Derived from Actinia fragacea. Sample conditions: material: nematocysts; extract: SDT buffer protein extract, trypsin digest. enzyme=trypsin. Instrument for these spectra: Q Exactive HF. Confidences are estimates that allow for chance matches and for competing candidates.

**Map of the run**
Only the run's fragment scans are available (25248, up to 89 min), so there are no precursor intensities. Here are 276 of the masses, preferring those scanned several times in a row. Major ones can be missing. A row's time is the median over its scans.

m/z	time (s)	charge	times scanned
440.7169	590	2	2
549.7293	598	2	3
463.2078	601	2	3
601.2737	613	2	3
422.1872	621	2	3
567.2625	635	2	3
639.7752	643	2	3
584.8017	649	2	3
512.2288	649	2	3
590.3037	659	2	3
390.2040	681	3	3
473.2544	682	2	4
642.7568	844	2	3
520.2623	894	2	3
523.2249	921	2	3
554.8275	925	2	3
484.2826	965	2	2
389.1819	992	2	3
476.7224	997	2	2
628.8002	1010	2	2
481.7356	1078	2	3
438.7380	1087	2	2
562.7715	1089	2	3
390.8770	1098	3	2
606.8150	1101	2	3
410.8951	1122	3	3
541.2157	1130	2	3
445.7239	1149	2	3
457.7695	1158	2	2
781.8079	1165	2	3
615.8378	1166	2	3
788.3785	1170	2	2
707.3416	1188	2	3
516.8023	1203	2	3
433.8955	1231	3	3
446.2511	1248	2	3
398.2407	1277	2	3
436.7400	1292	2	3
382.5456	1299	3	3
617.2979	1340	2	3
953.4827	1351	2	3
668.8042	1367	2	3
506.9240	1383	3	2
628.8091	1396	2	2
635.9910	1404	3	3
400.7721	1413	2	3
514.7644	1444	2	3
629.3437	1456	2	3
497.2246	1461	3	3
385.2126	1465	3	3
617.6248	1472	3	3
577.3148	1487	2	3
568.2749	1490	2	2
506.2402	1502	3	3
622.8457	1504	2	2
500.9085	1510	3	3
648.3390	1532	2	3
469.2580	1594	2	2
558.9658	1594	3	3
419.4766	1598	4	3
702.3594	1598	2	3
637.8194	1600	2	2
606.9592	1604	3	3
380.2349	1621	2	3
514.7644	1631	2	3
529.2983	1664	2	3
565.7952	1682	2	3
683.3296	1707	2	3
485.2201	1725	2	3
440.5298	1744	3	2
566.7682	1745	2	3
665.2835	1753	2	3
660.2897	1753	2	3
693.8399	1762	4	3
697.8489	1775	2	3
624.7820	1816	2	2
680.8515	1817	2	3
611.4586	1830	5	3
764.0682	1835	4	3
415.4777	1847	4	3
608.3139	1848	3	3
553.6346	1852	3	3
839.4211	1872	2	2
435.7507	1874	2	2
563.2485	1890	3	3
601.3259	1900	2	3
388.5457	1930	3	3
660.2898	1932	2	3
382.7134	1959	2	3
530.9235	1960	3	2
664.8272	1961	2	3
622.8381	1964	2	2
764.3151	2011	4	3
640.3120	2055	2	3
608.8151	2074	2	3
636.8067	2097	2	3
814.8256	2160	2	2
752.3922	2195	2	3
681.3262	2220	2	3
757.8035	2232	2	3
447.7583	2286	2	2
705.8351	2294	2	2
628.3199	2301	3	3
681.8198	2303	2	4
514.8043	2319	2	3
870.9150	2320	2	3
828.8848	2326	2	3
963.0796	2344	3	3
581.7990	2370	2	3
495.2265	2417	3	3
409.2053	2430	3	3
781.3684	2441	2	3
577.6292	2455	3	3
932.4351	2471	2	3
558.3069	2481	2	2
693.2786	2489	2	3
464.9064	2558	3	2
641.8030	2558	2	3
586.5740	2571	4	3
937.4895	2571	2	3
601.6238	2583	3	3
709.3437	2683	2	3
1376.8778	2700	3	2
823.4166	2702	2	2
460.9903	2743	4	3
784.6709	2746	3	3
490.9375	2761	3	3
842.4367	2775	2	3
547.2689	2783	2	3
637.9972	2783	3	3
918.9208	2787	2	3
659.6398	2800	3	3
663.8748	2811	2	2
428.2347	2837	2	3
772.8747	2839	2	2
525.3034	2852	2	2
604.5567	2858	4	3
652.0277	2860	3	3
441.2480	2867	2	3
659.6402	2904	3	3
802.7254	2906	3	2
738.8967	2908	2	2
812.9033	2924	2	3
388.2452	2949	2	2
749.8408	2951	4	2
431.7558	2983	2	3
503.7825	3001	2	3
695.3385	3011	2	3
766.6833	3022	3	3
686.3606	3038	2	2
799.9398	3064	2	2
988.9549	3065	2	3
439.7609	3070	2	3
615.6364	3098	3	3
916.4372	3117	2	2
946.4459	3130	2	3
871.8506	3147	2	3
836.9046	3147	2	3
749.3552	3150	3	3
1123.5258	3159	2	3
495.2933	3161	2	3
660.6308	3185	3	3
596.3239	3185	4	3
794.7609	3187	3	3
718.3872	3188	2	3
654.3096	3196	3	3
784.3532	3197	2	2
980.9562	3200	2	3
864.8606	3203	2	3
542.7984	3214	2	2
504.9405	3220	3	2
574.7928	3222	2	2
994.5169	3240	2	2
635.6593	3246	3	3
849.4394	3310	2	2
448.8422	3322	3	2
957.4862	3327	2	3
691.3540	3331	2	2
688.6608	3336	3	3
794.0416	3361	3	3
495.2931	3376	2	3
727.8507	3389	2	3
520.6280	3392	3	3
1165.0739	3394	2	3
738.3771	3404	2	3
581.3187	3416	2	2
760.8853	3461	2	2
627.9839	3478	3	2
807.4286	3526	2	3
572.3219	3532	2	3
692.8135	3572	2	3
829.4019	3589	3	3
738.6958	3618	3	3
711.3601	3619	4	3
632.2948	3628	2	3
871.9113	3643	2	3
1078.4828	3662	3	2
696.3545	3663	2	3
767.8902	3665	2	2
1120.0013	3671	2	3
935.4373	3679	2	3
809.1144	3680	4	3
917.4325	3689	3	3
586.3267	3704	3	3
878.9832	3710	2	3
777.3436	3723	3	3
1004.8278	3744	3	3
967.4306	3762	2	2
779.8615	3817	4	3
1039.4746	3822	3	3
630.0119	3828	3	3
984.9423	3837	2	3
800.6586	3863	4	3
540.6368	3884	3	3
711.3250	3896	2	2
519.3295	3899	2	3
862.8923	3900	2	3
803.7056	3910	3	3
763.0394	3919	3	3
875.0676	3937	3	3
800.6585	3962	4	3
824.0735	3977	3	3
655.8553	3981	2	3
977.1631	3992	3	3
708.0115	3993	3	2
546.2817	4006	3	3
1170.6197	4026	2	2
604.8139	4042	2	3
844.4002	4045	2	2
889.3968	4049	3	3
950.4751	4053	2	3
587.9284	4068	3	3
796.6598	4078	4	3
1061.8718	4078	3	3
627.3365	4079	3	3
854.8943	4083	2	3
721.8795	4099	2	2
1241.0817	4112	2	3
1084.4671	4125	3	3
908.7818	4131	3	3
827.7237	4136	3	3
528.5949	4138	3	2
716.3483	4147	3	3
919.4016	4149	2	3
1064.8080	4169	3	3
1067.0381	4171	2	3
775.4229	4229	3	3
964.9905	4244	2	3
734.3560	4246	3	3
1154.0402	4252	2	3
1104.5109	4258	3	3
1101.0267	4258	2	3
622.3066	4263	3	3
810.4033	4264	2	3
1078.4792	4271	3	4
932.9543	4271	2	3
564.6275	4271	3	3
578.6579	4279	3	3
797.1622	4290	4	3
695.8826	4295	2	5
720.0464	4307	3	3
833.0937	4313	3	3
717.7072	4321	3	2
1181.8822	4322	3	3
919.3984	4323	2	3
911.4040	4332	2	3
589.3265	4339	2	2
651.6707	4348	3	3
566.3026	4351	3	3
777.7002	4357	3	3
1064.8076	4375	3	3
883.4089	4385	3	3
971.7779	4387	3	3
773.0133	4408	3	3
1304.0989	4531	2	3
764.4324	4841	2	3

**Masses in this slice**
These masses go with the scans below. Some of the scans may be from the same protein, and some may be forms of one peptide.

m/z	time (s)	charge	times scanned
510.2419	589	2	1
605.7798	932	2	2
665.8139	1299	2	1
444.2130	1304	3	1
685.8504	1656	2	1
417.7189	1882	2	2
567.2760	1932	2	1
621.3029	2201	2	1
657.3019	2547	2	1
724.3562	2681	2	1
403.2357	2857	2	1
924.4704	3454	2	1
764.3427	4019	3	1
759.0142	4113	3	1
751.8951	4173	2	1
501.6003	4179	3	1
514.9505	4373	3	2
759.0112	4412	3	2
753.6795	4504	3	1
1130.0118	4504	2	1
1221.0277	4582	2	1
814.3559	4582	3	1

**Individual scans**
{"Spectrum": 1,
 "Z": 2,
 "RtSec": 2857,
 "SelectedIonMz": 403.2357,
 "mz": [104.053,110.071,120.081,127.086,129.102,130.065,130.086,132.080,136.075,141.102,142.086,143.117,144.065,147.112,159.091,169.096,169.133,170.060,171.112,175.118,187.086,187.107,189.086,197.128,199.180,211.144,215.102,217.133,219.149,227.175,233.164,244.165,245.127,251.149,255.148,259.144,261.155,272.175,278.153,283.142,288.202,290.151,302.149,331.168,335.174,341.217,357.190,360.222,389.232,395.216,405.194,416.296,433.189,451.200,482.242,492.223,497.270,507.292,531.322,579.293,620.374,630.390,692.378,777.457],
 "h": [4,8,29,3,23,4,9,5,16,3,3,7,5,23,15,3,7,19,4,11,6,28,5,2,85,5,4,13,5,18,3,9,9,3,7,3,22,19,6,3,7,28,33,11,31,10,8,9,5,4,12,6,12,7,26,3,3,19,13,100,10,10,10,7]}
Possible sequences: {"ILPFGMK": "99%"}
From: Alanine--tRNA ligase (LOC116300691, A0A6P8IFK1, Actinia tenebrosa)
Assignments: y_1 = 147.112, y_2 = 278.153, y_3 = 335.174, y_4 = 482.242, y_5 = 579.293, y_5(2+) = 290.151, y_6 = 692.378, b_2 = 227.175, y_1-H2O = 129.102, y_1-NH3 = 130.086, a_2 = 199.180, int(LP) = 211.144, int(PF-CO) = 217.133, int(PF) = 245.127, int(PFG) = 302.149, int(PFGM) = 433.189, immonium M = 104.053, immonium F = 120.081

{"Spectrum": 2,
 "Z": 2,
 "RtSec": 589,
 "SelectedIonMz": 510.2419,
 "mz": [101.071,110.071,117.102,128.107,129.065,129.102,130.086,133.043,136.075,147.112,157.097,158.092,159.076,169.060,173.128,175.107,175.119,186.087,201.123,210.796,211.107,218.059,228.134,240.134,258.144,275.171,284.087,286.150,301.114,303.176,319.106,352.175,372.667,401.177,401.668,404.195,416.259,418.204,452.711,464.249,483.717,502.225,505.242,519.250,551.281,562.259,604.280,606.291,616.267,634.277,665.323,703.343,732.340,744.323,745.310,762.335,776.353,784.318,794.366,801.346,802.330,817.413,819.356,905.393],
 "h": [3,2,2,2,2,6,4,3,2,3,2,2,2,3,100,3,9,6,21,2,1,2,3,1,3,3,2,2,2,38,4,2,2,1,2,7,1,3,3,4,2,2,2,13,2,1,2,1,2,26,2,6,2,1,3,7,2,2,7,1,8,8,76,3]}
Possible sequences: {"SLGQDTDQR": "99%"}
From: Alanine--tRNA ligase (LOC116300691, A0A6P8IFK1, Actinia tenebrosa)
Assignments: y_1 = 175.119, y_2 = 303.176, y_3 = 418.204, y_4 = 519.250, y_5 = 634.277, y_6 = 762.335, y_7 = 819.356, b_2 = 201.123, b_3 = 258.144, y_1-NH3 = 158.092, y_2-NH3 = 286.150, y_3-NH3 = 401.177, y_4-NH3 = 502.225, y_5-H2O = 616.267, y_6-H2O = 744.323, y_6-NH3 = 745.310, y_6-H2O(2+) = 372.667, y_7-H2O = 801.346, y_7-NH3 = 802.330, y_7-NH3(2+) = 401.668, b_3-H2O = 240.134, a_2 = 173.128, int(GQ) = 186.087, int(GQD) = 301.114, immonium Q = 101.071

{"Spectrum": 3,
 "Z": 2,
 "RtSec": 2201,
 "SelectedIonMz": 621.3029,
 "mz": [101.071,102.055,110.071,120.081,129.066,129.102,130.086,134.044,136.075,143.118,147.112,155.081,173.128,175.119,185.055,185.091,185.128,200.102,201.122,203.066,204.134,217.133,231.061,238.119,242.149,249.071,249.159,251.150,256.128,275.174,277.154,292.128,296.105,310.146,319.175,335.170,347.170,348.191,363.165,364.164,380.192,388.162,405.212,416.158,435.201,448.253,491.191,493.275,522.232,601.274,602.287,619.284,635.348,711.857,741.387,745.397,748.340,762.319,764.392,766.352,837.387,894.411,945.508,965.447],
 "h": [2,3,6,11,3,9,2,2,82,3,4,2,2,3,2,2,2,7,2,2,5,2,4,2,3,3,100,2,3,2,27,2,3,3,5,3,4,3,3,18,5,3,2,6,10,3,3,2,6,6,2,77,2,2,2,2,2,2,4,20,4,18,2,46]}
Possible sequences: {"YIAGAFPSAC[Carbamidomethyl]GK": "99%"}
From: phosphoenolpyruvate carboxykinase (GTP) (LOC116303070, A0A6P8IMW7, Actinia tenebrosa)
Assignments: y_1 = 147.112, y_2 = 204.134, y_3 = 364.164, y_4 = 435.201, y_5 = 522.232, y_6 = 619.284, y_6(2+) = 310.146, y_7 = 766.352, y_8 = 837.387, y_9 = 894.411, y_10 = 965.447, b_2 = 277.154, b_3 = 348.191, b_4 = 405.212, y_1-H2O = 129.102, y_1-NH3 = 130.086, y_6-H2O = 601.274, y_7-H2O = 748.340, a_2 = 249.159, int(AG-CO) = 101.071, int(AG) = 129.066, int(PS) = 185.091, int(IA) = 185.128, int(AGA) = 200.102, int(PSA-H2O) = 238.119, int(IAG) = 242.149, int(PSA) = 256.128, int(AGAF) = 347.170, int(PSAC[Carbamidomethyl]) = 416.158, immonium F = 120.081, immonium Y = 136.075

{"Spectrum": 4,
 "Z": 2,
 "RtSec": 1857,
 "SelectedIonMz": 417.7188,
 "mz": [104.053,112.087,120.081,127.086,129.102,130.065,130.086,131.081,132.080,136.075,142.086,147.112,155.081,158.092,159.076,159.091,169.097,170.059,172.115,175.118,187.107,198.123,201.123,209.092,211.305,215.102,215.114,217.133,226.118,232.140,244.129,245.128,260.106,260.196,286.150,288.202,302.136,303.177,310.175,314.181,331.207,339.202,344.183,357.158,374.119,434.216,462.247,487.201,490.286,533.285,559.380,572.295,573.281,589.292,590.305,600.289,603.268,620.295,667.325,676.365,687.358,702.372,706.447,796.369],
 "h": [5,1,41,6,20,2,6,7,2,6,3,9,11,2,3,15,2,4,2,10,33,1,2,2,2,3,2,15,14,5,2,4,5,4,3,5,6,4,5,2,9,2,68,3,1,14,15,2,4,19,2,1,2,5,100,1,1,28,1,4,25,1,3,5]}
Possible sequences: {"FPGAMVGR": "99%"}
From: phosphoenolpyruvate carboxykinase (GTP) (LOC116303070, A0A6P8IMW7, Actinia tenebrosa)
Assignments: y_1 = 175.118, y_2 = 232.140, y_3 = 331.207, y_4 = 462.247, y_5 = 533.285, y_6 = 590.305, y_7 = 687.358, y_7(2+) = 344.183, b_2 = 245.128, y_1-NH3 = 158.092, y_2-NH3 = 215.114, y_3-NH3 = 314.181, y_6-NH3 = 573.281, a_2 = 217.133, int(PG-CO) = 127.086, int(PG) = 155.081, int(PGA) = 226.118, int(GAM) = 260.106, int(PGAM) = 357.158, immonium M = 104.053, immonium R-NH3 = 112.087, immonium F = 120.081

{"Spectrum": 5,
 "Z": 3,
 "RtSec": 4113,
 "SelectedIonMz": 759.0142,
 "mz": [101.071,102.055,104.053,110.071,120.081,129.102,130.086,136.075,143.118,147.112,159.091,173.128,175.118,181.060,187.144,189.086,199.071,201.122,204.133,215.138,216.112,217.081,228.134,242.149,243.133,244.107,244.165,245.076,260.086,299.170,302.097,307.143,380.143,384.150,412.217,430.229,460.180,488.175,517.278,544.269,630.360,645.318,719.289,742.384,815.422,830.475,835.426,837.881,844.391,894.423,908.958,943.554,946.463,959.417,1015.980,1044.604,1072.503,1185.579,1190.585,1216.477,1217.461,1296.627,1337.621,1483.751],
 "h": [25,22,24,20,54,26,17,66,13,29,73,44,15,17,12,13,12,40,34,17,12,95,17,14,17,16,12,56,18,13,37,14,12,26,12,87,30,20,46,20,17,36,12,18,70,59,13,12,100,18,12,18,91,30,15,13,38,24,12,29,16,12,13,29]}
Possible sequences: {"DEGWLAEHM[Oxidation]MIMGLTNPEGK": "90%", "DEGWLAEHMM[Oxidation]IMGLTNPEGK": "10%"}
These differ only in where the modification sits.
From: phosphoenolpyruvate carboxykinase (GTP) (LOC116303070, A0A6P8IMW7, Actinia tenebrosa)
Assignments for the leading candidate: y_1 = 147.112, y_2 = 204.133, y_4 = 430.229, y_5 = 544.269, y_6 = 645.318, y_8 = 815.422, y_9 = 946.463, y_11 = 1190.585, y_12 = 1337.621, y_15(2+) = 837.881, y_16(2+) = 894.423, y_18(2+) = 1015.980, b_2 = 245.076, b_3 = 302.097, b_4 = 488.175, b_10 = 1216.477, y_1-H2O = 129.102, y_1-NH3 = 130.086, y_4-H2O = 412.217, a_2 = 217.081, a_4 = 460.180, int(LT-CO) = 187.144, int(LT) = 215.138, int(GW-CO) = 216.112, int(GW) = 244.107, immonium E = 102.055, immonium M = 104.053, immonium H = 110.071, immonium W = 159.091

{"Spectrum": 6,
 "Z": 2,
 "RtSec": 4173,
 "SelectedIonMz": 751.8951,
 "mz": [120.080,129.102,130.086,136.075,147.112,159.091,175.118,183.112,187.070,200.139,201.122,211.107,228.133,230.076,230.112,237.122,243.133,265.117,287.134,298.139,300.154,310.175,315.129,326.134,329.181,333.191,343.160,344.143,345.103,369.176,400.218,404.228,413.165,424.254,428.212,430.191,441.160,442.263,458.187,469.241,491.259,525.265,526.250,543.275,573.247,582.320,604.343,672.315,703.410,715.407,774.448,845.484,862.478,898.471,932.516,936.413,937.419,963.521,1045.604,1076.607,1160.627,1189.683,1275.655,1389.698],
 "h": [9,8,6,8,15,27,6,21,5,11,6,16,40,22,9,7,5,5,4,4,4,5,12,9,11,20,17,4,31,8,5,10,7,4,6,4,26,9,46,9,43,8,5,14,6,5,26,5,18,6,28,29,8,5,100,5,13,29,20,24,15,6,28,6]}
Possible sequences: {"LNDDISAAVISAWK": "99%"}
From: Alanine--tRNA ligase (LOC116300691, A0A6P8IFK1, Actinia tenebrosa)
Assignments: y_1 = 147.112, y_2 = 333.191, y_3 = 404.228, y_4 = 491.259, y_5 = 604.343, y_6 = 703.410, y_7 = 774.448, y_8 = 845.484, y_9 = 932.516, y_10 = 1045.604, y_11 = 1160.627, y_12 = 1275.655, y_13 = 1389.698, b_2 = 228.133, b_3 = 343.160, b_4 = 458.187, y_1-H2O = 129.102, y_1-NH3 = 130.086, b_2-NH3 = 211.107, b_3-NH3 = 326.134, b_4-NH3 = 441.160, a_2 = 200.139, a_4 = 430.191, int(IS-H2O) = 183.112, int(IS) = 201.122, int(ND) = 230.076, int(SAA) = 230.112, int(SAAV) = 329.181, int(DDI) = 344.143, int(NDD) = 345.103, immonium W = 159.091
Probable second peptide in the scan: AGGEIITFDQLALR (2+, m/z 752.41): y_1 = 175.118, b_4 = 315.129, b_5 = 428.212, y_6 = 715.407, y_7 = 862.478, y_8 = 963.521, y_9 = 1076.607, y_10 = 1189.683

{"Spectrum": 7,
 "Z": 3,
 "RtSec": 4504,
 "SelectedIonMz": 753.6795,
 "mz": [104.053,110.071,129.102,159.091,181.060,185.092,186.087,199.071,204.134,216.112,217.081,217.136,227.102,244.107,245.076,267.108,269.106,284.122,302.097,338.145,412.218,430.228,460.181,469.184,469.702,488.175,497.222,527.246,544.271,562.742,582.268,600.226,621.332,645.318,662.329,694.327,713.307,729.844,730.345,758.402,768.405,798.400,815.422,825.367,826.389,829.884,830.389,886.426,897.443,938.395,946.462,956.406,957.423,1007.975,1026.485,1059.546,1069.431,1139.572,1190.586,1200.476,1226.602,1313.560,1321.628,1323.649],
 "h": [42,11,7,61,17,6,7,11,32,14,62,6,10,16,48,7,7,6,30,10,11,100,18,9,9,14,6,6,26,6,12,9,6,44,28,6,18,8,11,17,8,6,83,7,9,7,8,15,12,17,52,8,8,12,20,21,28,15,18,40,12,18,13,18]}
Compared with scan 5, this peptide measures about 16.00 Da lighter. The peaks in common include scan 5's b_4, y_2, y_4, y_5, y_6, y_8, y_9 and y_11. Moved by the same mass, divided by the ion's charge: scan 5's b_10 to 1200.476, y_12 to 1321.628, y_15(2+) to 829.884, y_16(2+) to 886.426, y_18(2+) to 1007.975.
Possible sequences: {"DEGWLAEHMMIMGLTNPEGK": "99%"}
From: phosphoenolpyruvate carboxykinase (GTP) (LOC116303070, A0A6P8IMW7, Actinia tenebrosa)
Assignments: y_2 = 204.134, y_4 = 430.228, y_5 = 544.271, y_6 = 645.318, y_7 = 758.402, y_8 = 815.422, y_9 = 946.462, y_10 = 1059.546, y_11 = 1190.586, y_12 = 1321.628, y_13(2+) = 729.844, y_15(2+) = 829.884, y_16(2+) = 886.426, y_18(2+) = 1007.975, b_2 = 245.076, b_3 = 302.097, b_4 = 488.175, b_8 = 938.395, b_8(2+) = 469.702, b_9 = 1069.431, b_10 = 1200.476, b_11 = 1313.560, y_1-H2O = 129.102, y_4-H2O = 412.218, y_5-NH3 = 527.246, y_8-NH3 = 798.400, a_2 = 217.081, a_4 = 460.181, int(GW-CO) = 216.112, int(PE) = 227.102, int(GW) = 244.107, int(EH) = 267.108, int(HM) = 269.106, int(PEG) = 284.122, int(AEH) = 338.145, int(AEHM) = 469.184, immonium M = 104.053, immonium H = 110.071, immonium W = 159.091, y_13(2+) M+1 = 730.345, y_15(2+) M+1 = 830.389

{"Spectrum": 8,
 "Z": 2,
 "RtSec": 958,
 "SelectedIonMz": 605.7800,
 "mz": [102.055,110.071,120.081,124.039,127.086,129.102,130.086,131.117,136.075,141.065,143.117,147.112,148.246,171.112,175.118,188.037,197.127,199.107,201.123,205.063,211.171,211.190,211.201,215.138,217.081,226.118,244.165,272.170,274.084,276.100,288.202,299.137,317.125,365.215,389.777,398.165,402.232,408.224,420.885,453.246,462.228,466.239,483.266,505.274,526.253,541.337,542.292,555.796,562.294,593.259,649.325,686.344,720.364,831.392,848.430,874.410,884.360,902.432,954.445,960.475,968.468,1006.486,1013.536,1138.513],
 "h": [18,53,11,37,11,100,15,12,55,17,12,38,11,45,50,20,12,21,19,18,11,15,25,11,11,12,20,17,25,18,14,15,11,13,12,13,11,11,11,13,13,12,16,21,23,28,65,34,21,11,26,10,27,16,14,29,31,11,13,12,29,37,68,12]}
Possible sequences: {"GM[Oxidation]SAQASGPNFK": "99%"}
From: Alanine--tRNA ligase (LOC116300691, A0A6P8IFK1, Actinia tenebrosa)
Assignments: y_1 = 147.112, y_3 = 408.224, y_4 = 505.274, y_5 = 562.294, y_6 = 649.325, y_7 = 720.364, y_8 = 848.430, y_10 = 1006.486, b_2 = 205.063, y_1-H2O = 129.102, y_1-NH3 = 130.086, y_8-NH3 = 831.392, y_9-NH3 = 902.432, b_2-CH4SO = 141.065, b_3-H2O = 274.084, immonium F = 120.081

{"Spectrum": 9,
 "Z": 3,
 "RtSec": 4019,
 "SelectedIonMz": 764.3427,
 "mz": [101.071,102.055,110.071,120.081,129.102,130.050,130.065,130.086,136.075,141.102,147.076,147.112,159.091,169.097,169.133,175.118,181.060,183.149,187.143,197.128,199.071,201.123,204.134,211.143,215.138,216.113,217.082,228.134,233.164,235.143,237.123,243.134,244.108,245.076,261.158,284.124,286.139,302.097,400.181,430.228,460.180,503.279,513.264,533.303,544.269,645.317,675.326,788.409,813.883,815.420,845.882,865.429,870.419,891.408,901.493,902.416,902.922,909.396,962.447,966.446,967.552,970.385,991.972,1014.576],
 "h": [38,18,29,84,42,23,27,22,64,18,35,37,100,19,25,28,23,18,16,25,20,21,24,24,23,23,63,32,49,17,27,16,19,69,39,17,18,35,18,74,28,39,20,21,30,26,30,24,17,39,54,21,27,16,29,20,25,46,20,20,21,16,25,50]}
Possible sequences: {"DEGWLAEHMM[Oxidation]IM[Oxidation]GLTNPEGK": "50%", "DEGWLAEHM[Oxidation]MIM[Oxidation]GLTNPEGK": "45%", "DEGWLAEHM[Oxidation]M[Oxidation]IMGLTNPEGK": "5%"}
These differ only in where the modification sits.
From: phosphoenolpyruvate carboxykinase (GTP) (LOC116303070, A0A6P8IMW7, Actinia tenebrosa)
Assignments for the leading candidate: y_1 = 147.112, y_2 = 204.134, y_4 = 430.228, y_5 = 544.269, y_6 = 645.317, y_8 = 815.420, y_15(2+) = 845.882, y_16(2+) = 902.416, b_2 = 245.076, b_3 = 302.097, y_1-H2O = 129.102, y_1-NH3 = 130.086, y_15-CH4SO(2+) = 813.883, y_16-CH4SO(2+) = 870.419, a_2 = 217.082, int(PEG) = 284.124, immonium E = 102.055, immonium H = 110.071, immonium W = 159.091, y_16(2+) M+1 = 902.922

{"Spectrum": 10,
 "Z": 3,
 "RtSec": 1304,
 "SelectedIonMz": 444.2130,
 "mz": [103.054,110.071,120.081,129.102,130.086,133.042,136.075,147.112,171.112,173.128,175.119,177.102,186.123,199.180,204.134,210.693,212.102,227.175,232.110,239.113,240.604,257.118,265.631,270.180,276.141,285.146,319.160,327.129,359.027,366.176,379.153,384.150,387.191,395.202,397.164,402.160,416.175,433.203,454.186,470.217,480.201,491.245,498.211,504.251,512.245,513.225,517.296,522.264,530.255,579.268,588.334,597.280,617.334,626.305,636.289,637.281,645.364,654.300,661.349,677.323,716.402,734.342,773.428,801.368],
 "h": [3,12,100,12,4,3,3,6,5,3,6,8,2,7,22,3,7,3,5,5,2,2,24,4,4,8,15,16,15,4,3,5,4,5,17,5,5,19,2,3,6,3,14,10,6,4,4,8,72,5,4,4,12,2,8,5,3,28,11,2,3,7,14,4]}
Possible sequences: {"C[Carbamidomethyl]VHTVGFPNDGK": "99%"}
From: phosphoenolpyruvate carboxykinase (GTP) (LOC116303070, A0A6P8IMW7, Actinia tenebrosa)
Assignments: y_1 = 147.112, y_2 = 204.134, y_3 = 319.160, y_4 = 433.203, y_5 = 530.255, y_5(2+) = 265.631, y_6 = 677.323, y_7 = 734.342, b_3 = 397.164, b_4 = 498.211, b_5 = 597.280, b_6 = 654.300, b_7 = 801.368, y_1-H2O = 129.102, y_1-NH3 = 130.086, y_2-H2O = 186.123, y_4-NH3 = 416.175, y_5-H2O = 512.245, y_5-NH3 = 513.225, y_5-NH3(2+) = 257.118, b_3-H2O = 379.153, b_4-H2O = 480.201, b_4-H2O(2+) = 240.604, b_5-H2O = 579.268, b_6-H2O = 636.289, a_1 = 133.042, a_2 = 232.110, a_4 = 470.217, a_6 = 626.305, int(PN) = 212.102, int(HT) = 239.113, int(PND) = 327.129, int(PNDG) = 384.150, int(HTVG) = 395.202, immonium H = 110.071, immonium F = 120.081

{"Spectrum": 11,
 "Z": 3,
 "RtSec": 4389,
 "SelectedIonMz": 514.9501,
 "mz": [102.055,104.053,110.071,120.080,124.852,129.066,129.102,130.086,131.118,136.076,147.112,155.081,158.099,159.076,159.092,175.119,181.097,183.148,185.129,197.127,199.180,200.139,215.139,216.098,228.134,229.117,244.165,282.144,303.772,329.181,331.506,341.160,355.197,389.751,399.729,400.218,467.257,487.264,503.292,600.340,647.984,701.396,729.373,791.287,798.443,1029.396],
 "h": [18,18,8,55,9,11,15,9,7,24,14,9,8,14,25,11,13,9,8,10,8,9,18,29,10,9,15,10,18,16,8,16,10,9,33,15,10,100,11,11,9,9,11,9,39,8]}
Possible sequences: {"TNLAMLTPTIPGWK": "99%"}
From: phosphoenolpyruvate carboxykinase (GTP) (LOC116303070, A0A6P8IMW7, Actinia tenebrosa)
Assignments: y_1 = 147.112, y_4 = 487.264, y_6 = 701.396, y_7 = 798.443, y_7(2+) = 399.729, b_2 = 216.098, b_3 = 329.181, b_4 = 400.218, y_1-H2O = 129.102, y_1-NH3 = 130.086, int(PG) = 155.081, int(LA) = 185.129, int(LT-H2O) = 197.127, int(NL-CO) = 200.139, int(LT) = 215.139, int(NL) = 228.134, int(PGW) = 341.160, immonium M = 104.053, immonium W = 159.092

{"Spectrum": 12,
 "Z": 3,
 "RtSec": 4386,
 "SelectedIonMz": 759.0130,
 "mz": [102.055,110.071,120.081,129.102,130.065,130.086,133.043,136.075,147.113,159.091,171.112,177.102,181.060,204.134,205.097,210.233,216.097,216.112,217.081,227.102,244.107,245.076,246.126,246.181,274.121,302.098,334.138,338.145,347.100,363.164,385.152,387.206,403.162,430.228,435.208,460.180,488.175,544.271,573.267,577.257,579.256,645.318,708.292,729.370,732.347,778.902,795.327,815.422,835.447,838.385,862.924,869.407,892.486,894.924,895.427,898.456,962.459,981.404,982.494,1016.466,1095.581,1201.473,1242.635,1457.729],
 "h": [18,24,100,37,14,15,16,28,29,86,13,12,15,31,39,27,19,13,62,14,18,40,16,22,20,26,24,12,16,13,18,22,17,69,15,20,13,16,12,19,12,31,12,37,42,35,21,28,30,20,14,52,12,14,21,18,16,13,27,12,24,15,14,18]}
The same precursor as scan 5, but 5 min later. A modification may sit on another residue here, which would move the fragments between the two sites. Shared peaks include that scan's b_3, b_4, y_1, y_2, y_4, y_5, y_6 and y_8.
Possible sequences: {"DEGWLAEHMMIM[Oxidation]GLTNPEGK": "95%"}
From: phosphoenolpyruvate carboxykinase (GTP) (LOC116303070, A0A6P8IMW7, Actinia tenebrosa)
Assignments: y_1 = 147.113, y_2 = 204.134, y_4 = 430.228, y_5 = 544.271, y_6 = 645.318, y_8 = 815.422, y_9 = 962.459, b_2 = 245.076, b_3 = 302.098, b_4 = 488.175, y_1-H2O = 129.102, y_1-NH3 = 130.086, y_9-CH4SO = 898.456, a_2 = 217.081, a_4 = 460.180, int(AEH) = 338.145, immonium E = 102.055, immonium H = 110.071, immonium W = 159.091

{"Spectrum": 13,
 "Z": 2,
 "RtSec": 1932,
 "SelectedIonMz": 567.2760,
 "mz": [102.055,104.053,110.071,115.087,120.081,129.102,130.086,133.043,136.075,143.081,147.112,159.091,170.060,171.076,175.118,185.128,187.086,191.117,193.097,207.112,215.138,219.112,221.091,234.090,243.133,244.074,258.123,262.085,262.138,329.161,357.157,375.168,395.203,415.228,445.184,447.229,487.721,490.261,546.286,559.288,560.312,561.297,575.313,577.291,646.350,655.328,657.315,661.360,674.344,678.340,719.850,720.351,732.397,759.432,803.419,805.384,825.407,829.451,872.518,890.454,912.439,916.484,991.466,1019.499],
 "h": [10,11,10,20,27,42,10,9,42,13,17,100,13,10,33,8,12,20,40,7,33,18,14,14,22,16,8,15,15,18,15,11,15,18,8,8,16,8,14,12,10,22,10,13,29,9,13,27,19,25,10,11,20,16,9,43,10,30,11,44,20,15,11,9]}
Possible sequences: {"AAWMQNAVDK": "99%"}
From: Alanine--tRNA ligase (LOC116300691, A0A6P8IFK1, Actinia tenebrosa)
Assignments: y_1 = 147.112, y_2 = 262.138, y_5 = 546.286, y_6 = 674.344, y_7 = 805.384, y_8 = 991.466, b_2 = 143.081, b_3 = 329.161, y_1-H2O = 129.102, y_1-NH3 = 130.086, y_6-NH3 = 657.315, y_8-NH3(2+) = 487.721, a_2 = 115.087, int(MQNA) = 445.184, immonium M = 104.053, immonium W = 159.091
Probable second peptide in the scan: AFSPATINTGR (2+, m/z 567.80): y_1 = 175.118, b_2 = 219.112, y_4 = 447.229, y_5 = 560.312, y_6 = 661.360, y_7 = 732.397, y_8 = 829.451, y_9 = 916.484

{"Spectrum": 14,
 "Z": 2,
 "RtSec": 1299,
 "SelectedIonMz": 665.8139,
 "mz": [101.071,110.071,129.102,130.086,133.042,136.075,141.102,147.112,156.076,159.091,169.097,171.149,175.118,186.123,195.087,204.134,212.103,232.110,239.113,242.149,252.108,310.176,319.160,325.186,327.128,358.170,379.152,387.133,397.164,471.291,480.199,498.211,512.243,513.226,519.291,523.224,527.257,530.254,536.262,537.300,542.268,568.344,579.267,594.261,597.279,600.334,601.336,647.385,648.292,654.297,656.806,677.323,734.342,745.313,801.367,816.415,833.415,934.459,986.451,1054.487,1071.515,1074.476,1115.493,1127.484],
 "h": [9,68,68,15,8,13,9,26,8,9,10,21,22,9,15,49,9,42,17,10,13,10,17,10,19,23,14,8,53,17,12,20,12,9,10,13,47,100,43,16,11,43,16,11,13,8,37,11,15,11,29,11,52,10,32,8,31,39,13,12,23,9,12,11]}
The same neutral mass as scan 10, in a different charge state and at about the same time. Shared peaks include that scan's b_6, b_7, y_1, y_2, y_3, y_5, y_6 and y_7.
Possible sequences: {"C[Carbamidomethyl]VHTVGFPNDGK": "99%"}
From: phosphoenolpyruvate carboxykinase (GTP) (LOC116303070, A0A6P8IMW7, Actinia tenebrosa)
Assignments: y_1 = 147.112, y_2 = 204.134, y_3 = 319.160, y_5 = 530.254, y_6 = 677.323, y_7 = 734.342, y_8 = 833.415, y_9 = 934.459, y_10 = 1071.515, y_10(2+) = 536.262, b_3 = 397.164, b_4 = 498.211, b_5 = 597.279, b_6 = 654.297, b_7 = 801.367, b_10 = 1127.484, y_1-H2O = 129.102, y_1-NH3 = 130.086, y_2-H2O = 186.123, y_5-H2O = 512.243, y_5-NH3 = 513.226, y_10-NH3 = 1054.487, y_10-H2O(2+) = 527.257, b_3-H2O = 379.152, b_4-H2O = 480.199, b_5-H2O = 579.267, a_1 = 133.042, a_2 = 232.110, p-H2O(2+) = 656.806, int(PN) = 212.103, int(HT) = 239.113, int(PND) = 327.128, immonium H = 110.071

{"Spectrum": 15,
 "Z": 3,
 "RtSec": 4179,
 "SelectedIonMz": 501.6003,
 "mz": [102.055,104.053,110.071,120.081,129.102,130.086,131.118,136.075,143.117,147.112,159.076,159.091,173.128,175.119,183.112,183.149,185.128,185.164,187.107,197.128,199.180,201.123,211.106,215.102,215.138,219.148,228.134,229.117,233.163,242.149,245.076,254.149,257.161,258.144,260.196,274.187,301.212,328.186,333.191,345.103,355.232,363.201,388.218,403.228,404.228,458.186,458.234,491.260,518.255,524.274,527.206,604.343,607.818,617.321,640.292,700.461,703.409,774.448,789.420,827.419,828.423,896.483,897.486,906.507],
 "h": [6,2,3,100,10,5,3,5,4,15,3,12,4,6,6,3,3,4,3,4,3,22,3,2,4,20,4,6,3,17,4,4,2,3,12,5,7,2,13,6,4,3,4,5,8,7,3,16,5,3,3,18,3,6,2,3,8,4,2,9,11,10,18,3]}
Same neutral mass as scan 6, in a different charge state and at about the same time. The peaks in common include that scan's b_4, y_1, y_2, y_3, y_4, y_5, y_6 and y_7.
Possible sequences: {"LNDDISAAVISAWK": "99%"}
From: Alanine--tRNA ligase (LOC116300691, A0A6P8IFK1, Actinia tenebrosa)
Assignments: y_1 = 147.112, y_2 = 333.191, y_3 = 404.228, y_4 = 491.260, y_5 = 604.343, y_6 = 703.409, y_7 = 774.448, b_2 = 228.134, b_4 = 458.186, y_1-H2O = 129.102, y_1-NH3 = 130.086, b_2-NH3 = 211.106, b_6-H2O = 640.292, int(AAV) = 242.149, int(NDD) = 345.103, int(AAVI) = 355.232, immonium W = 159.091

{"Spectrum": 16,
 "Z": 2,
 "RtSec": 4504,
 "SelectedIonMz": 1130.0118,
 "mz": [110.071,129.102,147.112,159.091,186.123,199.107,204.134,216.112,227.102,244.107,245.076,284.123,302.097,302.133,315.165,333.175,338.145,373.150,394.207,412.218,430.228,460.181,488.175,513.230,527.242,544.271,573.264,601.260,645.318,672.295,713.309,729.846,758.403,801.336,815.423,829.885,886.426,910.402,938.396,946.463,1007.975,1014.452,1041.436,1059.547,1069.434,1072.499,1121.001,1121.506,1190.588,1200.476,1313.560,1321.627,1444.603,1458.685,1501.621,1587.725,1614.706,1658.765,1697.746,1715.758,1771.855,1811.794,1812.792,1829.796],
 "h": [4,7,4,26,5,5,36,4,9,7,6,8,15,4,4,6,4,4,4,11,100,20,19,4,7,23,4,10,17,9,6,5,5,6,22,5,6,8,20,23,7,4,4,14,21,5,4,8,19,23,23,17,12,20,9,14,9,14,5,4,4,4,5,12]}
Same neutral mass as scan 7, in a different charge state and at about the same time. Shared peaks include scan 7's y_9, y_10, y_11, y_12, y_13(2+), y_15(2+), y_16(2+) and y_18(2+).
Possible sequences: {"DEGWLAEHMMIMGLTNPEGK": "99%"}
From: phosphoenolpyruvate carboxykinase (GTP) (LOC116303070, A0A6P8IMW7, Actinia tenebrosa)
Assignments: y_1 = 147.112, y_2 = 204.134, y_3 = 333.175, y_4 = 430.228, y_5 = 544.271, y_6 = 645.318, y_7 = 758.403, y_8 = 815.423, y_9 = 946.463, y_10 = 1059.547, y_11 = 1190.588, y_12 = 1321.627, y_13 = 1458.685, y_13(2+) = 729.846, y_14 = 1587.725, y_15 = 1658.765, y_15(2+) = 829.885, y_16 = 1771.855, y_16(2+) = 886.426, y_18(2+) = 1007.975, y_19(2+) = 1072.499, b_2 = 245.076, b_3 = 302.097, b_4 = 488.175, b_5 = 601.260, b_6 = 672.295, b_7 = 801.336, b_8 = 938.396, b_9 = 1069.434, b_10 = 1200.476, b_11 = 1313.560, b_12 = 1444.603, b_13 = 1501.621, b_14 = 1614.706, b_15 = 1715.758, b_16 = 1829.796, y_1-H2O = 129.102, y_2-H2O = 186.123, y_3-H2O = 315.165, y_4-H2O = 412.218, y_5-NH3 = 527.242, b_15-H2O = 1697.746, b_16-H2O = 1811.794, a_4 = 460.181, a_5 = 573.264, a_8 = 910.402, a_9 = 1041.436, p-H2O(2+) = 1121.001, p-NH3(2+) = 1121.506, int(PE-CO) = 199.107, int(GW-CO) = 216.112, int(PE) = 227.102, int(GW) = 244.107, int(PEG) = 284.123, int(AEH) = 338.145, int(EGW) = 373.150, int(HMMI) = 513.230, immonium H = 110.071, immonium W = 159.091, b_16-H2O M+1 = 1812.792

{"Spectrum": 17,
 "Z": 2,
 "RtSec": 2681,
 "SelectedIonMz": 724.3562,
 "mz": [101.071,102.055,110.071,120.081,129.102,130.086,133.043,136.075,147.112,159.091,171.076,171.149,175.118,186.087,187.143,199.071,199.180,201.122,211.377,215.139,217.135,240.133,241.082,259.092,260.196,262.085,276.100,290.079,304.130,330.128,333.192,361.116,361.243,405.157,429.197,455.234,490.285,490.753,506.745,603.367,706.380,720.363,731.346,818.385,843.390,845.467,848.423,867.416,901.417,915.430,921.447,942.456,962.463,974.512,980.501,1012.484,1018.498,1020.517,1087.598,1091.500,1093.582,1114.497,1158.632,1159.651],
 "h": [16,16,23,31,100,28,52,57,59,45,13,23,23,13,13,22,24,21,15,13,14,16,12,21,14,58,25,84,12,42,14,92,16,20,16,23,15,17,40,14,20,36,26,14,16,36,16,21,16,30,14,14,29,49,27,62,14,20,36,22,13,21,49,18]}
Possible sequences: {"C[Carbamidomethyl]EALENQLQ[Deamidated]TIK": "98%"}
From: Alanine--tRNA ligase (LOC116300691, A0A6P8IFK1, Actinia tenebrosa)
Assignments: y_1 = 147.112, y_2 = 260.196, y_3 = 361.243, y_4 = 490.285, y_5 = 603.367, y_7 = 845.467, y_8 = 974.512, y_9 = 1087.598, y_10 = 1158.632, b_2 = 290.079, b_3 = 361.116, y_1-H2O = 129.102, y_1-NH3 = 130.086, a_1 = 133.043, a_2 = 262.085, immonium Q = 101.071, immonium E = 102.055

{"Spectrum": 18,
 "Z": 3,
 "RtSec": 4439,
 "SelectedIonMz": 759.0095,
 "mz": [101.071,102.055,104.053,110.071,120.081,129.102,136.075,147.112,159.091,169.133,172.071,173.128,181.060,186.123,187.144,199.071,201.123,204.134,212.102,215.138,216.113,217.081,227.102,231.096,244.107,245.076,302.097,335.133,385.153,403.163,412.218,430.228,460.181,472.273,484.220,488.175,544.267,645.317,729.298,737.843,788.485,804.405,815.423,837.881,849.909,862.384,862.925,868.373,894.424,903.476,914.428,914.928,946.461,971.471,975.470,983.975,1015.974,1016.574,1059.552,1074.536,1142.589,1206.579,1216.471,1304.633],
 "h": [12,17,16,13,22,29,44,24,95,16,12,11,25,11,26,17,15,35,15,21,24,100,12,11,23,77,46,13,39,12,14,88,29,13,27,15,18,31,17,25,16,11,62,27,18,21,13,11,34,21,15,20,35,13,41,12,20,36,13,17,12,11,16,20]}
Same precursor as scan 12. A modification may sit on another residue here, which would move the fragments between the two sites. Shared peaks include scan 12's b_3, b_4, y_1, y_2, y_4, y_5, y_6 and y_8.
Possible sequences: {"DEGWLAEHMM[Oxidation]IMGLTNPEGK": "90%", "DEGWLAEHM[Oxidation]MIMGLTNPEGK": "5%"}
These differ only in where the modification sits.
From: phosphoenolpyruvate carboxykinase (GTP) (LOC116303070, A0A6P8IMW7, Actinia tenebrosa)
Assignments for the leading candidate: y_1 = 147.112, y_2 = 204.134, y_4 = 430.228, y_5 = 544.267, y_6 = 645.317, y_8 = 815.423, y_9 = 946.461, y_10 = 1059.552, y_11 = 1206.579, y_13(2+) = 737.843, y_15(2+) = 837.881, y_16(2+) = 894.424, y_18(2+) = 1015.974, b_2 = 245.076, b_3 = 302.097, b_4 = 488.175, b_10 = 1216.471, y_1-H2O = 129.102, y_2-H2O = 186.123, y_4-H2O = 412.218, y_11-CH4SO = 1142.589, y_18-CH4SO(2+) = 983.975, a_2 = 217.081, a_4 = 460.181, int(LT-CO) = 187.144, int(NP) = 212.102, int(LT) = 215.138, int(GW-CO) = 216.113, int(PE) = 227.102, int(GW) = 244.107, immonium E = 102.055, immonium M = 104.053, immonium H = 110.071, immonium W = 159.091

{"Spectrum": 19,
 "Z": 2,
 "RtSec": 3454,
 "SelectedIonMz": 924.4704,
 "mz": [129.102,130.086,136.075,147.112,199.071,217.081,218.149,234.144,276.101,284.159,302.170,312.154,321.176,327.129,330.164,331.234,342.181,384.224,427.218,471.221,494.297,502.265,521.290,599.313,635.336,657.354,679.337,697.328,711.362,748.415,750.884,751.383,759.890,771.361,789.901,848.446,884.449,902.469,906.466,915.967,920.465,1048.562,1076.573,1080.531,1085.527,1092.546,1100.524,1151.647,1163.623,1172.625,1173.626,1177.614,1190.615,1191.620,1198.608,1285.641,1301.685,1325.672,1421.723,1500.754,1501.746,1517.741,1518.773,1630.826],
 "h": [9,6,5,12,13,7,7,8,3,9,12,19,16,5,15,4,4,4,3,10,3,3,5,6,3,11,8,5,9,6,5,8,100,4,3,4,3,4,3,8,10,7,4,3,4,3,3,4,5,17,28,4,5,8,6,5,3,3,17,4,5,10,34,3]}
Possible sequences: {"[Acetyl]-SSLPPFEKGDLNSLSSK": "99%"}
From: phosphoenolpyruvate carboxykinase (GTP) (LOC116303070, A0A6P8IMW7, Actinia tenebrosa)
Assignments: y_1 = 147.112, y_2 = 234.144, y_3 = 321.176, y_5 = 521.290, y_6 = 635.336, y_7 = 748.415, y_9 = 920.465, y_10 = 1048.562, y_13 = 1421.723, y_13(2+) = 711.362, y_14 = 1518.773, y_14(2+) = 759.890, b_2 = 217.081, b_3 = 330.164, b_4 = 427.218, b_10 = 1100.524, y_1-H2O = 129.102, y_1-NH3 = 130.086, y_14-H2O = 1500.754, y_14-NH3 = 1501.746, y_14-H2O(2+) = 750.884, y_14-NH3(2+) = 751.383, b_2-H2O = 199.071, b_3-H2O = 312.154, a_3 = 302.170, int(PPF) = 342.181, int(PPFE) = 471.221, int(PFEK) = 502.265, int(PPFEK) = 599.313

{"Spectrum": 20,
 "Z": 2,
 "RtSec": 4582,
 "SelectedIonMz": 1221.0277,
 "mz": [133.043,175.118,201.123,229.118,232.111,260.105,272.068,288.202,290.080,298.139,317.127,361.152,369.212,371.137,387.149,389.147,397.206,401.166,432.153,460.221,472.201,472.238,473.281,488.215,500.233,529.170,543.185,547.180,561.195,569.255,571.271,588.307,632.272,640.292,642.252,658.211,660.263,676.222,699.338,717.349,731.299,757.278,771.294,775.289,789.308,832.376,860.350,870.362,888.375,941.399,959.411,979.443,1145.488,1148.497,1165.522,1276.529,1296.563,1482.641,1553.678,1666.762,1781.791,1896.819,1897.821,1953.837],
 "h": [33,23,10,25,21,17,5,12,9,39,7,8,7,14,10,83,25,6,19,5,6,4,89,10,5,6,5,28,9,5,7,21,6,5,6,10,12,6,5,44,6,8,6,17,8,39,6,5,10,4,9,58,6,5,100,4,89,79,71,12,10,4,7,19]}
Possible sequences: {"VEC[Carbamidomethyl]VGDDIAWMWFDEDGQLR": "99%"}
From: phosphoenolpyruvate carboxykinase (GTP) (LOC116303070, A0A6P8IMW7, Actinia tenebrosa)
Assignments: y_1 = 175.118, y_2 = 288.202, y_4 = 473.281, y_5 = 588.307, y_6 = 717.349, y_7 = 832.376, y_8 = 979.443, y_9 = 1165.522, y_10 = 1296.563, y_11 = 1482.641, y_12 = 1553.678, y_13 = 1666.762, y_14 = 1781.791, y_15 = 1896.819, y_16 = 1953.837, b_2 = 229.118, b_3 = 389.147, b_4 = 488.215, b_6 = 660.263, b_7 = 775.289, b_8 = 888.375, b_9 = 959.411, b_10 = 1145.488, b_11 = 1276.529, y_6-H2O = 699.338, y_9-NH3 = 1148.497, b_3-H2O = 371.137, b_6-H2O = 642.252, b_7-H2O = 757.278, b_8-H2O = 870.362, b_9-H2O = 941.399, a_2 = 201.123, a_3 = 361.152, a_4 = 460.221, a_6 = 632.272, int(C[Carbamidomethyl]V-CO) = 232.111, int(C[Carbamidomethyl]V) = 260.105, int(EC[Carbamidomethyl]-H2O) = 272.068, int(EC[Carbamidomethyl]) = 290.080, int(C[Carbamidomethyl]VG) = 317.127, int(VGDD) = 387.149, int(GDDI) = 401.166, int(C[Carbamidomethyl]VGD) = 432.153, immonium C(cam) = 133.043, y_15 M+1 = 1897.821

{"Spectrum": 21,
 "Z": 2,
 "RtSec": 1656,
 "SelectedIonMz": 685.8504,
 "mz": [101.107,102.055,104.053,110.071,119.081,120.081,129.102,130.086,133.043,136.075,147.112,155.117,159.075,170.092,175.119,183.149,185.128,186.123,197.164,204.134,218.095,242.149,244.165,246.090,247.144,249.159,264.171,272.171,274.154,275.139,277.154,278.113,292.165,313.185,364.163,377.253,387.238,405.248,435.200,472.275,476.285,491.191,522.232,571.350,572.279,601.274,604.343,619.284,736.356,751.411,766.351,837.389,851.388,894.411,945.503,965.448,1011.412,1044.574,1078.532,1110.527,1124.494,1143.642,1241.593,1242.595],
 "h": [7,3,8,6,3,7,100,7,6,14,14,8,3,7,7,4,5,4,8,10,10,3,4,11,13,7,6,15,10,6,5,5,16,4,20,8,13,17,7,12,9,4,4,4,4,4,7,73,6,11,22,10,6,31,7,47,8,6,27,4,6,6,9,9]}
Possible sequences: {"KYIAGAFPSAC[Carbamidomethyl]GK at M+1": "99%"}
From: phosphoenolpyruvate carboxykinase (GTP) (LOC116303070, A0A6P8IMW7, Actinia tenebrosa)
Assignments: y_1 = 147.112, y_2 = 204.134, y_3 = 364.163, y_4 = 435.200, y_5 = 522.232, y_6 = 619.284, y_7 = 766.351, y_8 = 837.389, y_9 = 894.411, y_10 = 965.448, y_11 = 1078.532, y_12 = 1241.593, b_2 = 292.165, b_3 = 405.248, b_4 = 476.285, b_6 = 604.343, b_7 = 751.411, y_1-H2O = 129.102, y_1-NH3 = 130.086, y_2-H2O = 186.123, y_6-H2O = 601.274, b_2-H2O = 274.154, b_2-NH3 = 275.139, b_3-H2O = 387.238, a_1 = 101.107, a_2 = 264.171, a_3 = 377.253, int(SA) = 159.075, int(IA) = 185.128, int(IAG) = 242.149, int(YI-CO) = 249.159, int(YI) = 277.154, int(IAGA) = 313.185, immonium F = 120.081, immonium C(cam) = 133.043, immonium Y = 136.075, y_12 M+1 = 1242.595

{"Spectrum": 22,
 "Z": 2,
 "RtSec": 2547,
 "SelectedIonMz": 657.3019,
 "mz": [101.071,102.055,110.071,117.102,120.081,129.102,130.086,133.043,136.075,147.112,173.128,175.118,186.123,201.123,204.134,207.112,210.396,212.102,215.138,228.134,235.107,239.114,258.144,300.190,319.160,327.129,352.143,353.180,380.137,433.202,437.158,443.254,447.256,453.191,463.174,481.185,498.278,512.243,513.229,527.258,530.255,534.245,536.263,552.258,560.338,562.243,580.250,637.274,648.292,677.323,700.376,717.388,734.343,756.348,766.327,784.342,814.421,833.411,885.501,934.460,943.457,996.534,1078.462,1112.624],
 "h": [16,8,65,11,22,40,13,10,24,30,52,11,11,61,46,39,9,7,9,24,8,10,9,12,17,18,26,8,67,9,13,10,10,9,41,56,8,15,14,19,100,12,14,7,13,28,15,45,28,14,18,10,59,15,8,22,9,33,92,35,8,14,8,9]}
Relative to scan 14, the neutral mass is about 17.02 Da lighter. Recurring here: scan 14's y_2, y_3, y_5, y_6, y_7, y_8, y_9 and y_10(2+). Shifted by that mass: that scan's b_3 to 380.137, b_4 to 481.185, b_5 to 580.250, b_6 to 637.274, b_7 to 784.342.
Possible sequences: {"C[Pyro-carbamidomethyl]VHTVGFPNDGK": "75%"}
From: phosphoenolpyruvate carboxykinase (GTP) (LOC116303070, A0A6P8IMW7, Actinia tenebrosa), if the peptide is right
Assignments: y_1 = 147.112, y_2 = 204.134, y_3 = 319.160, y_4 = 433.202, y_5 = 530.255, y_6 = 677.323, y_7 = 734.343, y_8 = 833.411, y_9 = 934.460, y_10(2+) = 536.263, b_3 = 380.137, b_4 = 481.185, b_5 = 580.250, b_6 = 637.274, b_7 = 784.342, y_1-H2O = 129.102, y_1-NH3 = 130.086, y_2-H2O = 186.123, y_5-H2O = 512.243, y_5-NH3 = 513.229, y_10-H2O(2+) = 527.258, b_4-H2O = 463.174, b_5-H2O = 562.243, b_7-H2O = 766.327, a_3 = 352.143, a_4 = 453.191, a_5 = 552.258, a_7 = 756.348, p-H2O(2+) = 648.292, int(TV-CO) = 173.128, int(TV) = 201.123, int(PN) = 212.102, int(HT) = 239.114, int(TVG) = 258.144, int(PND) = 327.129, immonium H = 110.071, immonium F = 120.081

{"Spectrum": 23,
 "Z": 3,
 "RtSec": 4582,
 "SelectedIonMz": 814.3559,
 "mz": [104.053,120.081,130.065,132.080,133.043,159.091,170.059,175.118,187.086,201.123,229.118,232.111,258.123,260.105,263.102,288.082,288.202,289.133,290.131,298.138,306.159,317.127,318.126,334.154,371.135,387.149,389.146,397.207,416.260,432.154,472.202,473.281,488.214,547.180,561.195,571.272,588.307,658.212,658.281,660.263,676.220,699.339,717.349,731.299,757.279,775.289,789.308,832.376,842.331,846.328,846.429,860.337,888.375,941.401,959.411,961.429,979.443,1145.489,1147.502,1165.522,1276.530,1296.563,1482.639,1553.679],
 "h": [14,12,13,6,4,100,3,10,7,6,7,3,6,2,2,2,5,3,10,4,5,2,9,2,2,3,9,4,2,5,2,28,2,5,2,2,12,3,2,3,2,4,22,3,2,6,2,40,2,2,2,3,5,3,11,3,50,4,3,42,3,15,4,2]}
The same neutral mass as scan 20, at another charge and at about the same time. Recurring here: scan 20's y_5, y_6, y_7, y_8, y_9, y_10, y_11 and y_12.
Possible sequences: {"VEC[Carbamidomethyl]VGDDIAWMWFDEDGQLR": "99%"}
From: phosphoenolpyruvate carboxykinase (GTP) (LOC116303070, A0A6P8IMW7, Actinia tenebrosa)
Assignments: y_1 = 175.118, y_2 = 288.202, y_3 = 416.260, y_4 = 473.281, y_5 = 588.307, y_6 = 717.349, y_7 = 832.376, y_8 = 979.443, y_9 = 1165.522, y_10 = 1296.563, y_11 = 1482.639, y_12 = 1553.679, b_2 = 229.118, b_3 = 389.146, b_4 = 488.214, b_6 = 660.263, b_7 = 775.289, b_8 = 888.375, b_9 = 959.411, b_10 = 1145.489, b_11 = 1276.530, y_6-H2O = 699.339, y_8-H2O = 961.429, y_9-H2O = 1147.502, b_3-H2O = 371.135, b_7-H2O = 757.279, b_9-H2O = 941.401, a_2 = 201.123, int(C[Carbamidomethyl]V-CO) = 232.111, int(AW) = 258.123, int(C[Carbamidomethyl]V) = 260.105, int(FD) = 263.102, int(GDD) = 288.082, int(WM-CO) = 290.131, int(WF-CO) = 306.159, int(C[Carbamidomethyl]VG) = 317.127, int(WM) = 318.126, int(WF) = 334.154, int(VGDD) = 387.149, int(C[Carbamidomethyl]VGD) = 432.154, immonium M = 104.053, immonium F = 120.081, immonium C(cam) = 133.043, immonium W = 159.091

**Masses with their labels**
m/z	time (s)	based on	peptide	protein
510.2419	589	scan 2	SLGQDTDQR	Alanine--tRNA ligase (A0A6P8IFK1)
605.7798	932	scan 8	GM[Oxidation]SAQASGPNFK	Alanine--tRNA ligase (A0A6P8IFK1)
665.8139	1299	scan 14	C[Carbamidomethyl]VHTVGFPNDGK	phosphoenolpyruvate carboxykinase (GTP) (A0A6P8IMW7)
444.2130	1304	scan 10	C[Carbamidomethyl]VHTVGFPNDGK	phosphoenolpyruvate carboxykinase (GTP) (A0A6P8IMW7)
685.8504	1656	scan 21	KYIAGAFPSAC[Carbamidomethyl]GK at M+1	phosphoenolpyruvate carboxykinase (GTP) (A0A6P8IMW7)
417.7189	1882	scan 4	FPGAMVGR	phosphoenolpyruvate carboxykinase (GTP) (A0A6P8IMW7)
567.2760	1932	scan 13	AAWMQNAVDK	Alanine--tRNA ligase (A0A6P8IFK1)
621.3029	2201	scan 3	YIAGAFPSAC[Carbamidomethyl]GK	phosphoenolpyruvate carboxykinase (GTP) (A0A6P8IMW7)
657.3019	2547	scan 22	C[Pyro-carbamidomethyl]VHTVGFPNDGK (uncertain)	phosphoenolpyruvate carboxykinase (GTP) (A0A6P8IMW7), if the peptide is right
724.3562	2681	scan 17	C[Carbamidomethyl]EALENQLQ[Deamidated]TIK	Alanine--tRNA ligase (A0A6P8IFK1)
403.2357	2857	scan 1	ILPFGMK	Alanine--tRNA ligase (A0A6P8IFK1)
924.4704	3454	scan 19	[Acetyl]-SSLPPFEKGDLNSLSSK	phosphoenolpyruvate carboxykinase (GTP) (A0A6P8IMW7)
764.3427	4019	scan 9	DEGWLAEHMM[Oxidation]IM[Oxidation]GLTNPEGK (site uncertain)	phosphoenolpyruvate carboxykinase (GTP) (A0A6P8IMW7)
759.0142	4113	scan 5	DEGWLAEHM[Oxidation]MIMGLTNPEGK (site uncertain)	phosphoenolpyruvate carboxykinase (GTP) (A0A6P8IMW7)
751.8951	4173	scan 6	LNDDISAAVISAWK	Alanine--tRNA ligase (A0A6P8IFK1)
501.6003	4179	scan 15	LNDDISAAVISAWK	Alanine--tRNA ligase (A0A6P8IFK1)
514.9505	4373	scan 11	TNLAMLTPTIPGWK	phosphoenolpyruvate carboxykinase (GTP) (A0A6P8IMW7)
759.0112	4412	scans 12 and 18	DEGWLAEHMMIM[Oxidation]GLTNPEGK	phosphoenolpyruvate carboxykinase (GTP) (A0A6P8IMW7)
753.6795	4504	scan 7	DEGWLAEHMMIMGLTNPEGK	phosphoenolpyruvate carboxykinase (GTP) (A0A6P8IMW7)
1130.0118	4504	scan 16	DEGWLAEHMMIMGLTNPEGK	phosphoenolpyruvate carboxykinase (GTP) (A0A6P8IMW7)
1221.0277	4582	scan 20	VEC[Carbamidomethyl]VGDDIAWMWFDEDGQLR	phosphoenolpyruvate carboxykinase (GTP) (A0A6P8IMW7)
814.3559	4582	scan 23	VEC[Carbamidomethyl]VGDDIAWMWFDEDGQLR	phosphoenolpyruvate carboxykinase (GTP) (A0A6P8IMW7)

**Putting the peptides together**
- Scans 1, 2, 6, 8, 13, 15 and 17: 6 peptides of Alanine--tRNA ligase (LOC116300691, A0A6P8IFK1, Actinia tenebrosa). These scans cover residues 197-203, 646-654, 794-805, 829-842, 866-875 and 966-977 of its 996 residues.
- Scans 3, 4, 5, 7, 9, 10, 11, 12, 14, 16, 18, 19, 20, 21 and 23: 8 peptides of phosphoenolpyruvate carboxykinase (GTP) (LOC116303070, A0A6P8IMW7, Actinia tenebrosa). These scans cover residues 31-47, 152-159, 214-225, 280-299 and 301-347 of its 644 residues. Scan 22 may belong here too.